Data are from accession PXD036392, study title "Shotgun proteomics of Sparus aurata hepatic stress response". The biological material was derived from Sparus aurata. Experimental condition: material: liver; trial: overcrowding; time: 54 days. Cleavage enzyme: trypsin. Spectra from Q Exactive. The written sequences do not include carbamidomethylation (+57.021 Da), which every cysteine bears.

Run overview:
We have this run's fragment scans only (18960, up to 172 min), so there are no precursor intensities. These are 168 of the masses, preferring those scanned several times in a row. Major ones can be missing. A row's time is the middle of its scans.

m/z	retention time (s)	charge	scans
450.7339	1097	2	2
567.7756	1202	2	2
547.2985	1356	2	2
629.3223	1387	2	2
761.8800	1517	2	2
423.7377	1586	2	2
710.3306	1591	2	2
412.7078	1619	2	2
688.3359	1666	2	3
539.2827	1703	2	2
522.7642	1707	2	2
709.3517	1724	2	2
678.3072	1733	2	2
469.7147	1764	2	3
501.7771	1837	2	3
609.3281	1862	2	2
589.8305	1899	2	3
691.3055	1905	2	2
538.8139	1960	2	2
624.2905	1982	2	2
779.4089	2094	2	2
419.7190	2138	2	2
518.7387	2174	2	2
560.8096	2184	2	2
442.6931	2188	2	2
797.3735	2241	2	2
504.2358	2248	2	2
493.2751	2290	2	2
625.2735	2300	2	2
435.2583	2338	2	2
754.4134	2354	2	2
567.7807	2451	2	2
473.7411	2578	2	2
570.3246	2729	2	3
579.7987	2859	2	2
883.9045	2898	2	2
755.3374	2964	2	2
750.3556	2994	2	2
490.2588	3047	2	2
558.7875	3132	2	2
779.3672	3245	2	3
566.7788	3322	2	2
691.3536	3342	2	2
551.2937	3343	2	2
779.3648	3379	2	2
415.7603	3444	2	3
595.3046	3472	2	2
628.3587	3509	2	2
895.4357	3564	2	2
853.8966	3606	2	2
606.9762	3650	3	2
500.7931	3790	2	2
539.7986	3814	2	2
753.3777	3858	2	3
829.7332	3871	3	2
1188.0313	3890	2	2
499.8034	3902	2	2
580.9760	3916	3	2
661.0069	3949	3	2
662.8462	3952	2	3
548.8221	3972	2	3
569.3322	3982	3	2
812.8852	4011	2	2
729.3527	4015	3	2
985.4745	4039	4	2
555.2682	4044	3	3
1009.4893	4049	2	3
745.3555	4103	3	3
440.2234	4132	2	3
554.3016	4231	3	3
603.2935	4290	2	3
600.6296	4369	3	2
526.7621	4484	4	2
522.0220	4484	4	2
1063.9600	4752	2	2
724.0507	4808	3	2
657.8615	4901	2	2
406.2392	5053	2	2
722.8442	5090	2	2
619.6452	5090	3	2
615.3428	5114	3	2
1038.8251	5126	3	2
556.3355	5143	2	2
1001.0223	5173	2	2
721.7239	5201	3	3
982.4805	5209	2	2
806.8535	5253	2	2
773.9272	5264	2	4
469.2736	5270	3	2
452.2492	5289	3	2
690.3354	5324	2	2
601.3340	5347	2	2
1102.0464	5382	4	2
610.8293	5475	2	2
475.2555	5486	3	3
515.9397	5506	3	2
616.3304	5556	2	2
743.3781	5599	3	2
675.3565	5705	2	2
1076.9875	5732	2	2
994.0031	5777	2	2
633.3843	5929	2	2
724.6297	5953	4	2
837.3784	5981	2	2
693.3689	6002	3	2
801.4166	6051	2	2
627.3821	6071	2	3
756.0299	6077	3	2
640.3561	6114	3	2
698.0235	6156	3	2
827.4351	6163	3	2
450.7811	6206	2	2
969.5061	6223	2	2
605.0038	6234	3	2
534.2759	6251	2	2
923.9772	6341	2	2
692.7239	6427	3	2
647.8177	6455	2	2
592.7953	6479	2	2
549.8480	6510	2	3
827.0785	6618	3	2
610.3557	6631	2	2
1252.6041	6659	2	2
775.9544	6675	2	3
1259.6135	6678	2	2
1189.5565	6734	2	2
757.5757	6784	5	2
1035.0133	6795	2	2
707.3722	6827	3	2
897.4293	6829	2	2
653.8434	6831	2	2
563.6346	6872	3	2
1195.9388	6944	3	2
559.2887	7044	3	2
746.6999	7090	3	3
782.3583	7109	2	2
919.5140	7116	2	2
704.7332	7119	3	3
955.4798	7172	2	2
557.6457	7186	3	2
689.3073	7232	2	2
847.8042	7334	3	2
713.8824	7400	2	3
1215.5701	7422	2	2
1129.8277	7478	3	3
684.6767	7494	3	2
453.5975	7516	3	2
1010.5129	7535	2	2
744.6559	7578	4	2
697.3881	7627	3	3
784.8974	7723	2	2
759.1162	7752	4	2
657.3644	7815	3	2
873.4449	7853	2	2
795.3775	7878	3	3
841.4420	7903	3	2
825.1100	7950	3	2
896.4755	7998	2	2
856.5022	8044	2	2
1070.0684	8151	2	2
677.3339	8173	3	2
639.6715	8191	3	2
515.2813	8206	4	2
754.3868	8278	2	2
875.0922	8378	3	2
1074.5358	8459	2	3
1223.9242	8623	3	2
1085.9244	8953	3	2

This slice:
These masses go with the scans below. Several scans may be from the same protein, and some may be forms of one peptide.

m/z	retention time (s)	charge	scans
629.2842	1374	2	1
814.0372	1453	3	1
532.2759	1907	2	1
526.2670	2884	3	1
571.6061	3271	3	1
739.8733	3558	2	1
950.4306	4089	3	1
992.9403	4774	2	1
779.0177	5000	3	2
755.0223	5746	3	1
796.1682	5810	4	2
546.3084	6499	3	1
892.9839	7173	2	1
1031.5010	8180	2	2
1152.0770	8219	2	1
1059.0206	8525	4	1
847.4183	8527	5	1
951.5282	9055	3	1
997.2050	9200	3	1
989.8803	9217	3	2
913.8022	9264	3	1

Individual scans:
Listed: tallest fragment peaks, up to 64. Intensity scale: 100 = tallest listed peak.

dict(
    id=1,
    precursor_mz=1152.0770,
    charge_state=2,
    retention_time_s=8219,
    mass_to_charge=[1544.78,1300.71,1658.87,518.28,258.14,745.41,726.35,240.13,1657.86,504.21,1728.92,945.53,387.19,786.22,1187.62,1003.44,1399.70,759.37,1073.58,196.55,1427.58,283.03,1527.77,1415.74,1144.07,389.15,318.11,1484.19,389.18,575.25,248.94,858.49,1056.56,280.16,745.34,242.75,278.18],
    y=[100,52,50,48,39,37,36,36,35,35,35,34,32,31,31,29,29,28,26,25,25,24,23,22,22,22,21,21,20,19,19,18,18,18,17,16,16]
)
Top hit: EKMDAAIEDLNQSLNLLEEK
ID confidence: 99%
Not ruled out: none in contention
Marked peaks: y4 (518.28), y6 (745.41), y7 (858.49), y8 (945.53), y9 (1073.58), y10 (1187.62), y11 (1300.71), y12 (1415.74), y13 (1544.78), y14 (1657.86), y15 (1728.92), b2 (258.14), b3 (389.18), b4 (504.21), b5 (575.25), b7 (759.37), b9 (1003.44), y3-H2O (387.19), y9-NH3 (1056.56), y13-NH3 (1527.77), b2-H2O (240.13), int(MDA) (318.11), int(MDAA) (389.15), y14 isotope (1658.87)

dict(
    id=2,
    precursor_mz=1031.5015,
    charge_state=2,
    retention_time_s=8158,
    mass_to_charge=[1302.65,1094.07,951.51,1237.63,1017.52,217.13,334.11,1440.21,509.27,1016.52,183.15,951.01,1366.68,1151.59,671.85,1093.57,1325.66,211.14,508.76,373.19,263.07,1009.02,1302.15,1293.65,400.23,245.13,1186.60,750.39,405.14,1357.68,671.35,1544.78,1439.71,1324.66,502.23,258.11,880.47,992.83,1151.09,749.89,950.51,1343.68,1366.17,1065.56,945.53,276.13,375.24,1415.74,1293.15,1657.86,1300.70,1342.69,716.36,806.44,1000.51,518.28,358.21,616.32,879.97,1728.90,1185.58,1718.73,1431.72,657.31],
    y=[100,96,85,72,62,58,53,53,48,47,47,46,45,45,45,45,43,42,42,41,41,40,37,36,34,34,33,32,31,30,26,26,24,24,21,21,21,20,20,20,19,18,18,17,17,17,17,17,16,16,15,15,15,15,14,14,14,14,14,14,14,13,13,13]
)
Compared with scan 1, this peptide measures about 241.15 Da lighter. Shared peaks include scan 1's y4, y8, y11, y12, y13, y14 and y15. Shifted by that mass: scan 1's b5 to 334.11 (b3 here).
Top hit: M[Oxidation]DAAIEDLNQSLNLLEEK
ID confidence: 90%
Not ruled out: none in contention
Marked peaks: y4 (518.28), y8 (945.53), y11 (1300.70), y12 (1415.74), y13 (1544.78), y14 (1657.86), y15 (1728.90), b2 (263.07), b3 (334.11), b4 (405.14)

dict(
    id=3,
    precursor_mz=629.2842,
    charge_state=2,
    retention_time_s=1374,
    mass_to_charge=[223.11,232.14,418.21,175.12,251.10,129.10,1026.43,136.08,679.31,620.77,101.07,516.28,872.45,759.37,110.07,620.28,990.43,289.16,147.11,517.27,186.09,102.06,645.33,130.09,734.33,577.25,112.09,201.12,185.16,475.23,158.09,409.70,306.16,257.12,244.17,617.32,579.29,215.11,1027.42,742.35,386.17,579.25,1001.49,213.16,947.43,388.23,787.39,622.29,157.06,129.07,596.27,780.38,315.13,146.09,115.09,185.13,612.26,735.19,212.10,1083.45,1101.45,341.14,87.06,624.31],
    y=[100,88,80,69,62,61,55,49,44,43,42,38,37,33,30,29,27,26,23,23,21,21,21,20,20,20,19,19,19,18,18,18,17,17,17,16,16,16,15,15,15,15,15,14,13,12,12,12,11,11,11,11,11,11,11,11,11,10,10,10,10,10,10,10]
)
Top hit: SYGDRGFGGEGR
ID confidence: 99%
Not ruled out: none in contention
Marked peaks: y1 (175.12), y2 (232.14), y5 (475.23), y6 (622.29), y7 (679.31), b2 (251.10), b5 (579.25), b10 (1026.43), b11 (1083.45), y1-NH3 (158.09), y2-NH3 (215.11), y8-NH3++ (409.70), y10-NH3 (990.43), y11-NH3++ (577.25), a2 (223.11), precursor-H2O++ (620.28), precursor-NH3++ (620.77), immonium E (102.06), immonium R-NH3 (112.09), immonium Y (136.08)
Probably co-isolated: AGQELNQEVNR (2+), giving b2 (129.07), b3 (257.12), y2 (289.16), b4 (386.17), y3 (388.23), y4 (517.27), y5 (645.33), y6 (759.37), y7 (872.45)

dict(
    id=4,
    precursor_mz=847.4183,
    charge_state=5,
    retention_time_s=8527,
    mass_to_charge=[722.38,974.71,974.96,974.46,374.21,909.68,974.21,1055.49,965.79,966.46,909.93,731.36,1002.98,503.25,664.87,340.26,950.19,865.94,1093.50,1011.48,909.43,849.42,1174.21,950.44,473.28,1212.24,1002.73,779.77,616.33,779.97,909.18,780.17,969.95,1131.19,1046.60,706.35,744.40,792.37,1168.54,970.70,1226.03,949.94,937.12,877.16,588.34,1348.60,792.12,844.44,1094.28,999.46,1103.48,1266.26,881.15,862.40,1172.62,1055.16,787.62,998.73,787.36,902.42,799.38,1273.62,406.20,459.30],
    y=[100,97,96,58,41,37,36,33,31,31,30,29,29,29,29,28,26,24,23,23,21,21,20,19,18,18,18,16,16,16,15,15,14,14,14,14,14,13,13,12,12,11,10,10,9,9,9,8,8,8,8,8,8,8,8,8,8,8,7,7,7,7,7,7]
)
Top hit: LILPYLELDMHSFDLGMENRDATDDRVTVEAAEAVQR
ID confidence: 90%
Not ruled out: none in contention
Marked peaks: y4 (473.28), y7 (744.40), y11 (1172.62), y12++ (664.87), y13++ (722.38), y16++ (865.94), y23++ (1273.62), y23+++ (849.42), y26+++ (965.79), y27+++ (1011.48), y28+++ (1055.16), y29+++ (1093.50), y30+++ (1131.19), y31+++ (1174.21), y33+++ (1266.26), b3 (340.26), int(LPY) (374.21), int(YLE) (406.20), int(PYLE) (503.25), int(PYLEL) (616.33), int(PYLELD) (731.36)

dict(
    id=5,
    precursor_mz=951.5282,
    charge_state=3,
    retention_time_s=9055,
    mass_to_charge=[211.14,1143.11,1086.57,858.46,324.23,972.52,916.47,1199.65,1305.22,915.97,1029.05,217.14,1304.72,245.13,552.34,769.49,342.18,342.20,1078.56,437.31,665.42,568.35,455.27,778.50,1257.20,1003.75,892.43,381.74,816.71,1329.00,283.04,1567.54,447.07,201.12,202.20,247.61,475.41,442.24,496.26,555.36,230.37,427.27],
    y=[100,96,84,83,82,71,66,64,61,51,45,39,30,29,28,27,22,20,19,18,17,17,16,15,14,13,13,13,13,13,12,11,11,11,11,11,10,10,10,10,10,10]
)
Top hit: MLPILLDLLDSNSEMELRPLTGLLR
ID confidence: 90%
Not ruled out: none in contention
Marked peaks: y7 (769.49), y15++ (858.46), y16++ (915.97), y17++ (972.52), y18++ (1029.05), y19++ (1086.57), y20++ (1143.11), y21++ (1199.65), y23++ (1304.72), b2 (245.13), b3 (342.18), b4 (455.27), b5 (568.35), a2 (217.14), a4 (427.27), int(LP) (211.14), int(LPI) (324.23), int(LLD) (342.20), int(LPIL) (437.31), int(PILLD) (552.34), int(PILLDL) (665.42), y16++ isotope (916.47), y23++ isotope (1305.22)

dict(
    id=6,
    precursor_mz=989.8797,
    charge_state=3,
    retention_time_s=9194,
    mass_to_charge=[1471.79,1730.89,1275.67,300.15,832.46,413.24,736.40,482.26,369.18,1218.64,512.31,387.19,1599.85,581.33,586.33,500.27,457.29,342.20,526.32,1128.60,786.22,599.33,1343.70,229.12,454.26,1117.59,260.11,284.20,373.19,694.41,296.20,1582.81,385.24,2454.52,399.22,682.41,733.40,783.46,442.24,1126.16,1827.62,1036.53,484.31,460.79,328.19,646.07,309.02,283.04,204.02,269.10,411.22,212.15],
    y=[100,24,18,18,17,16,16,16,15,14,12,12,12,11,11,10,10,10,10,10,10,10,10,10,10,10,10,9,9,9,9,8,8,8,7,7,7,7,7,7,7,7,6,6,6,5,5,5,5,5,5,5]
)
Top hit: ISLADLVAIVEIMQPVGTGLDVFEGRPK
ID confidence: 95%
Not ruled out: none in contention
Marked peaks: y4 (457.29), y5 (586.33), y6 (733.40), y7 (832.46), y10 (1117.59), y11 (1218.64), y12 (1275.67), y14 (1471.79), y14++ (736.40), y15 (1599.85), y16 (1730.89), y19++ (1036.53), y21++ (1128.60), b4 (385.24), b5 (500.27), b8 (783.46), y15-NH3 (1582.81), b3-H2O (296.20), b5-H2O (482.26), b7-H2O (694.41), int(DL) (229.12), int(MQ) (260.11), int(LVA) (284.20), int(LAD) (300.15), int(DLV) (328.19), int(IVE) (342.20), int(IMQ) (373.19), int(SLAD) (387.19), int(ADLV) (399.22), int(LADL) (413.24)

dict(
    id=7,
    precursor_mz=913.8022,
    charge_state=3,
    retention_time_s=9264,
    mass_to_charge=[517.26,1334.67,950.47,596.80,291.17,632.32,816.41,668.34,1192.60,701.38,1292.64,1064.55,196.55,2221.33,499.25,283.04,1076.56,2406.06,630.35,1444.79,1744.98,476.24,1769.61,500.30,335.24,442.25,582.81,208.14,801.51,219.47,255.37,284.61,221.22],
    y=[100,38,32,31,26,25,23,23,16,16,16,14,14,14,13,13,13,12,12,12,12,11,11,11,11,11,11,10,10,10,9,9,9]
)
Top hit: RPFVSFTDLEAAISEFIDALPESGK
ID confidence: 99%
Not ruled out: none in contention
Marked peaks: y3 (291.17), y5 (517.26), y6 (630.35), y7 (701.38), y8 (816.41), y10 (1076.56), y12 (1292.64), b4 (500.30), b8 (950.47), b10 (1192.60), b10++ (596.80), b11++ (632.32), b12 (1334.67), y5-H2O (499.25)

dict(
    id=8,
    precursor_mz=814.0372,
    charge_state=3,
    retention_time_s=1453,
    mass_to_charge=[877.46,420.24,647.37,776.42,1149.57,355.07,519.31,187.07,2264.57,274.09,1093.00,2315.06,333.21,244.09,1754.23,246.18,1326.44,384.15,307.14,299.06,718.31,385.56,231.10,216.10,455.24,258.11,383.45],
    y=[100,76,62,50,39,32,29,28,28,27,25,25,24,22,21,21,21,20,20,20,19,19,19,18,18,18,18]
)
Top hit: AGEGSESADKETEGSQTEGAVSSVK
ID confidence: 90%
Not ruled out: none in contention
Marked peaks: y2 (246.18), y3 (333.21), y4 (420.24), y5 (519.31), y7 (647.37), y8 (776.42), y9 (877.46), y12 (1149.57), b3 (258.11), b5-H2O (384.15), int(GE) (187.07), int(SQ) (216.10), int(ET) (231.10), int(GEG) (244.09)

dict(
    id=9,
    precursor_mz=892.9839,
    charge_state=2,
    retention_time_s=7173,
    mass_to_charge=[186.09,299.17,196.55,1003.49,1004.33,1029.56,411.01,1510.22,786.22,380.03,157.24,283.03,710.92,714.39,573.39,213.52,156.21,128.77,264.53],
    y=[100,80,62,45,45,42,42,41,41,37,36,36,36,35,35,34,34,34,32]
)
Top hit: ANIVNLMLSSPEQIQK
ID confidence: 60%
Not ruled out: none in contention
Marked peaks: y9 (1029.56), b2 (186.09), b3 (299.17)

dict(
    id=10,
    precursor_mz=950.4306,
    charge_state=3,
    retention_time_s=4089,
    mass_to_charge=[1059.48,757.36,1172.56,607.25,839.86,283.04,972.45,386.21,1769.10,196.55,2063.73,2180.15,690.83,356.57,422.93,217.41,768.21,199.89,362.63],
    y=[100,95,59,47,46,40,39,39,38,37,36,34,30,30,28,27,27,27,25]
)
Top hit: GRYDDDSSFAQLNAHLSSQPGGADANR
ID confidence: 60%
Not ruled out: none in contention
Marked peaks: y8 (757.36), y10 (972.45), y11 (1059.48), y12 (1172.56), y14++ (690.83), b5 (607.25)

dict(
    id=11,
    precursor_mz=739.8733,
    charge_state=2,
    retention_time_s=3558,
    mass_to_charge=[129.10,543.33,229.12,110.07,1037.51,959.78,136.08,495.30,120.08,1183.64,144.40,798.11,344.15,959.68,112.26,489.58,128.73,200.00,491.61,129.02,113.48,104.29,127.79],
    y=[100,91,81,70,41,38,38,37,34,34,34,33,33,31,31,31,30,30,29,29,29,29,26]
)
Top hit: IDVNGDNAHPLWK
ID confidence: 90%
Not ruled out: none in contention
Marked peaks: y4 (543.33), y9 (1037.51), b2 (229.12), y1-H2O (129.10), immonium H (110.07)

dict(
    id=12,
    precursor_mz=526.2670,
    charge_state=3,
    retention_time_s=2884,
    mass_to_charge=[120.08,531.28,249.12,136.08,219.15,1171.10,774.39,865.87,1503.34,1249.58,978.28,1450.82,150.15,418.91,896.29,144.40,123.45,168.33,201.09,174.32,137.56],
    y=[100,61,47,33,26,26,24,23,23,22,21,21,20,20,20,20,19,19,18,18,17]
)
Top hit: EAVFENLDKPGETK
ID confidence: 60%
Not ruled out: none in contention
Marked peaks: y5 (531.28), y7 (774.39), b2 (201.09), immonium F (120.08)

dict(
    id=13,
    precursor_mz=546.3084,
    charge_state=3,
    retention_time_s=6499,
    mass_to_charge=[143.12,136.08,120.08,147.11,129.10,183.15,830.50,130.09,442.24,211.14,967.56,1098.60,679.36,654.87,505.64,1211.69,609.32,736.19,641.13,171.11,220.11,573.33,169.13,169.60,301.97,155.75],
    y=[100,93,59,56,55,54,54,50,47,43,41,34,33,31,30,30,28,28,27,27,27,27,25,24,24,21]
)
Top hit: VAASPLMHSLIEGALK
ID confidence: 90%
Not ruled out: none in contention
Marked peaks: y1 (147.11), y8 (830.50), y9 (967.56), y10 (1098.60), y11 (1211.69), y12++ (654.87), b2 (171.11), y1-H2O (129.10), y1-NH3 (130.09), a2 (143.12), int(PLMHSL) (679.36)

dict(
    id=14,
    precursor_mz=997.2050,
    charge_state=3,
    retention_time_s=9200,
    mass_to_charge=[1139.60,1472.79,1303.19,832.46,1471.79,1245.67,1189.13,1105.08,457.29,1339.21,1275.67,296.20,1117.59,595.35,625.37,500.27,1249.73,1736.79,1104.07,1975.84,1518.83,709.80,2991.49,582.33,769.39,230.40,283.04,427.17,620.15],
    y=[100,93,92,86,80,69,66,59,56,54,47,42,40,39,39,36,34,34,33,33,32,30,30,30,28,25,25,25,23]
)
Top hit: ISLADLVAIVEIMQPVGTGLDVFEGRPK, carrying a sodium ion in place of a proton (+21.982 Da) at an undetermined site
ID confidence: 40%
Not ruled out: none in contention
Marked peaks: y4 (457.29), y7 (832.46), y10 (1117.59), y12 (1275.67), y14 (1471.79), y20++ (1104.07), y21++ (1139.60), y22++ (1189.13), y23++ (1245.67), y24++ (1303.19), b5 (500.27), b14 (1518.83), b3-H2O (296.20), b6-H2O (595.35), y14 isotope (1472.79)

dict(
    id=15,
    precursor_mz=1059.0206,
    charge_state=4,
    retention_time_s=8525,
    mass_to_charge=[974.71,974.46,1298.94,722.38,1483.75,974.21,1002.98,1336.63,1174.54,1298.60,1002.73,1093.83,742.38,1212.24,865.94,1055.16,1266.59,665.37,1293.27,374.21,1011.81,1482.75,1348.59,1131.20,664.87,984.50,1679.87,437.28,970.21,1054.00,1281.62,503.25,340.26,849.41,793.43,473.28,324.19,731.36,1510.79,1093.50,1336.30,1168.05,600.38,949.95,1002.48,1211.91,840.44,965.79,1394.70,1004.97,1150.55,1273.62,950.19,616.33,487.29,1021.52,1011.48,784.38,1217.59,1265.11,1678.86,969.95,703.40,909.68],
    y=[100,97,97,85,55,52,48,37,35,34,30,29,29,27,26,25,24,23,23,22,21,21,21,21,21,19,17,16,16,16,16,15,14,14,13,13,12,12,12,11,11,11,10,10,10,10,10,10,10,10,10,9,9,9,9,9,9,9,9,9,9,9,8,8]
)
The same neutral mass as scan 4, at another charge and at about the same time. Shared peaks include scan 4's y16++, y23++, y23+++, y26+++, y27+++, y28+++, y29+++ and y30+++.
Top hit: LILPYLELDMHSFDLGMENRDATDDRVTVEAAEAVQR
ID confidence: 90%
Not ruled out: none in contention
Marked peaks: y4 (473.28), y12++ (664.87), y13++ (722.38), y16++ (865.94), y23++ (1273.62), y23+++ (849.41), y26+++ (965.79), y27+++ (1011.48), y28+++ (1055.16), y29+++ (1093.50), y30+++ (1131.20), y32+++ (1211.91), y34+++ (1298.60), y34++++ (974.21), y35+++ (1336.30), y35++++ (1002.48), b3 (340.26), b5 (600.38), y23-NH3++ (1265.11), int(LPY) (374.21), int(ILPY) (487.29), int(PYLE) (503.25), int(PYLELD) (731.36), y12++ isotope (665.37), y34++++ isotope (974.46), y34++++ 2nd isotope (974.71), y35++++ isotope (1002.73), y35++++ 2nd isotope (1002.98), y27+++ isotope (1011.81), y29+++ isotope (1093.83), y32+++ isotope (1212.24), y34+++ isotope (1298.94), y35+++ isotope (1336.63)

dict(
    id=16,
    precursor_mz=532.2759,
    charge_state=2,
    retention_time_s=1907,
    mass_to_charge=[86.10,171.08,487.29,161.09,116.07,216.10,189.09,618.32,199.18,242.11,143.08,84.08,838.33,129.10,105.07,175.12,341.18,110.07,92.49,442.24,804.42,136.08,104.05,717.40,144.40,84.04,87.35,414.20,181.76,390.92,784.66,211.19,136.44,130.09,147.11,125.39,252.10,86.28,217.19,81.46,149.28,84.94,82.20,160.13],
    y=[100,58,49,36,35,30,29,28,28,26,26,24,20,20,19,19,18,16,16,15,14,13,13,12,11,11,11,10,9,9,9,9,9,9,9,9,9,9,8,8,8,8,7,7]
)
Top hit: STASVMPSGVK
ID confidence: 99%
Not ruled out: none in contention
Marked peaks: y1 (147.11), y5 (487.29), y6 (618.32), y7 (717.40), y8 (804.42), b2 (189.09), y1-H2O (129.10), y1-NH3 (130.09), b2-H2O (171.08), b3-H2O (242.11), a2 (161.09), int(PSGV) (341.18), immonium K-NH3 (84.08), immonium M (104.05)

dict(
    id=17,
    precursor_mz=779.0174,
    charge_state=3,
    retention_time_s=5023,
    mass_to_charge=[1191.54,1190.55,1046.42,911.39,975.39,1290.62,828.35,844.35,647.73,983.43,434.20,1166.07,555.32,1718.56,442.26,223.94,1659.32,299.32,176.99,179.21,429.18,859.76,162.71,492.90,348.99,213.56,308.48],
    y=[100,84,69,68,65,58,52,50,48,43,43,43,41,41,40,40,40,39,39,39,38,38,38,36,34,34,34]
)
Top hit: YVIHEFEGTGGVAMGM[Oxidation]YNTDK
ID confidence: 45%
Not ruled out: YVIHEFEGTGGVAM[Oxidation]GMYNTDK (prob. 15%)
Same sequence; the site is what is uncertain.
Marked peaks (best match): y7 (844.35), y8 (975.39), y9 (1046.42), b11 (1190.55), b11 isotope (1191.54)

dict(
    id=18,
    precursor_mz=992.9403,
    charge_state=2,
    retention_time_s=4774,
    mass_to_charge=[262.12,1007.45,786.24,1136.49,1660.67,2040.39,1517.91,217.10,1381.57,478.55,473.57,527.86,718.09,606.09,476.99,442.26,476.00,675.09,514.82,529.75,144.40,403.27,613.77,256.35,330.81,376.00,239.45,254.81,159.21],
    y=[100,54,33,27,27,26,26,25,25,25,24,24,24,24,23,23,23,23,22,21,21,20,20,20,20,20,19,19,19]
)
Top hit: FNLTQNMEGDNSQVEMK
ID confidence: 90%
Not ruled out: none in contention
Marked peaks: y9 (1007.45), y10 (1136.49), y12 (1381.57), b2 (262.12)

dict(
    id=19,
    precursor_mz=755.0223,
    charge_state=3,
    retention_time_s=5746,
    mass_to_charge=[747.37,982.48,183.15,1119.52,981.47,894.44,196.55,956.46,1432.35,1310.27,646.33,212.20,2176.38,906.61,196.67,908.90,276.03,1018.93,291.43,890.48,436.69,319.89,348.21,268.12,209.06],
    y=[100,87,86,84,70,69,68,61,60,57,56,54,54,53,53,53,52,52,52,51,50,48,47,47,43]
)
Top hit: RGWSLSPDGYYSFTSQQQR
ID confidence: 90%
Not ruled out: none in contention
Marked peaks: y5 (646.33), y6 (747.37), y7 (894.44), y8 (981.47), b9 (956.46), b10 (1119.52)

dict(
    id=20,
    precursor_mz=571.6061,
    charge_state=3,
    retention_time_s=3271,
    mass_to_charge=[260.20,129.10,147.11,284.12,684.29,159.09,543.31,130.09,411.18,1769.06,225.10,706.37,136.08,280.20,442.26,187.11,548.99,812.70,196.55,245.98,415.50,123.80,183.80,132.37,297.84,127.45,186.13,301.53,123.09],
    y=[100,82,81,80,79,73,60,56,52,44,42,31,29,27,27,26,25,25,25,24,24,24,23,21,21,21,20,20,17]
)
Top hit: HSSSVADHWYPADLK
ID confidence: 99%
Not ruled out: none in contention
Marked peaks: y1 (147.11), y2 (260.20), y5 (543.31), y6 (706.37), b2 (225.10), b7 (684.29), b8++ (411.18), y1-H2O (129.10), y1-NH3 (130.09), int(SV) (187.11), int(PAD) (284.12), immonium Y (136.08), immonium W (159.09)

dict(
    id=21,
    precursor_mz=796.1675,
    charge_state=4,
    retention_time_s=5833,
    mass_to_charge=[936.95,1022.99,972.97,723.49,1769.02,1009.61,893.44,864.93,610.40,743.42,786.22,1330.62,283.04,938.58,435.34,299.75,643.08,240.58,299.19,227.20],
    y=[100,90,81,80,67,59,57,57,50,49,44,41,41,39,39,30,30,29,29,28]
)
Top hit: RLLNLLSQAQTASGPMVEQASQDGRGQAVR
ID confidence: 90%
Not ruled out: none in contention
Marked peaks: y7 (743.42), y16++ (864.93), y17++ (893.44), y18++ (936.95), y20++ (1022.99), b5 (610.40), b6 (723.49), b8 (938.58), b9 (1009.61)

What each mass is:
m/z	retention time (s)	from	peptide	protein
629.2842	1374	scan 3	SYGDRGFGGEGR	cirbpa
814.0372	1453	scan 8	AGEGSESADKETEGSQTEGAVSSVK	Ribosomal RNA processing protein 1 homolog B-like (A0A671XTA2)
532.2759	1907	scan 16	STASVMPSGVK	SQOR
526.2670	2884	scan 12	EAVFENLDKPGETK (uncertain)	SQOR, if the peptide is right
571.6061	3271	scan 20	HSSSVADHWYPADLK	gstt1a
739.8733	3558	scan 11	IDVNGDNAHPLWK	Glutathione peroxidase (K9US36)
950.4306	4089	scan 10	GRYDDDSSFAQLNAHLSSQPGGADANR (uncertain)	G6PD, if the peptide is right
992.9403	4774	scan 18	FNLTQNMEGDNSQVEMK	Transferrin receptor protein 1 (A0A671UQF5)
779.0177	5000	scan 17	YVIHEFEGTGGVAMGM[Oxidation]YNTDK (only a guess)	IDH1, if the peptide is right
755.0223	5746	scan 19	RGWSLSPDGYYSFTSQQQR	PSMD8
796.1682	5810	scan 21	RLLNLLSQAQTASGPMVEQASQDGRGQAVR	apoa2
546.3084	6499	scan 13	VAASPLMHSLIEGALK	Transferrin receptor protein 1 (A0A671UQF5)
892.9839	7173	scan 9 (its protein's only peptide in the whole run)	ANIVNLMLSSPEQIQK (uncertain)	CSE1L, if the peptide is right (rests on one peptide)
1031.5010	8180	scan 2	M[Oxidation]DAAIEDLNQSLNLLEEK	gstt1a
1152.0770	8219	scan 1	EKMDAAIEDLNQSLNLLEEK	gstt1a
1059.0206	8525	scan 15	LILPYLELDMHSFDLGMENRDATDDRVTVEAAEAVQR	IDH1
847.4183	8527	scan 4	LILPYLELDMHSFDLGMENRDATDDRVTVEAAEAVQR	IDH1
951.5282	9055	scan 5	MLPILLDLLDSNSEMELRPLTGLLR	Plakophilin 3b (A0A671UC39)
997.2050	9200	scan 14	ISLADLVAIVEIMQPVGTGLDVFEGRPK, carrying a sodium ion in place of a proton (+21.982 Da) at an undetermined site (only a guess)	gstt1a, if the peptide is right
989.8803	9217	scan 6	ISLADLVAIVEIMQPVGTGLDVFEGRPK	gstt1a
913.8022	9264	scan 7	RPFVSFTDLEAAISEFIDALPESGK	urad

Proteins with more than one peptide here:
- Scans 1, 2, 6 and 20: 4 peptides of glutathione transferase (gstt1a, A0A671X715). These scans cover residues 116-130, 171-190 and 203-230 of its 282 residues. Scan 14 may belong here too.
- Scans 13 and 18: 2 peptides of Transferrin receptor protein 1 (LOC115573414, A0A671UQF5). These scans cover residues 22-38 and 493-508 of its 771 residues.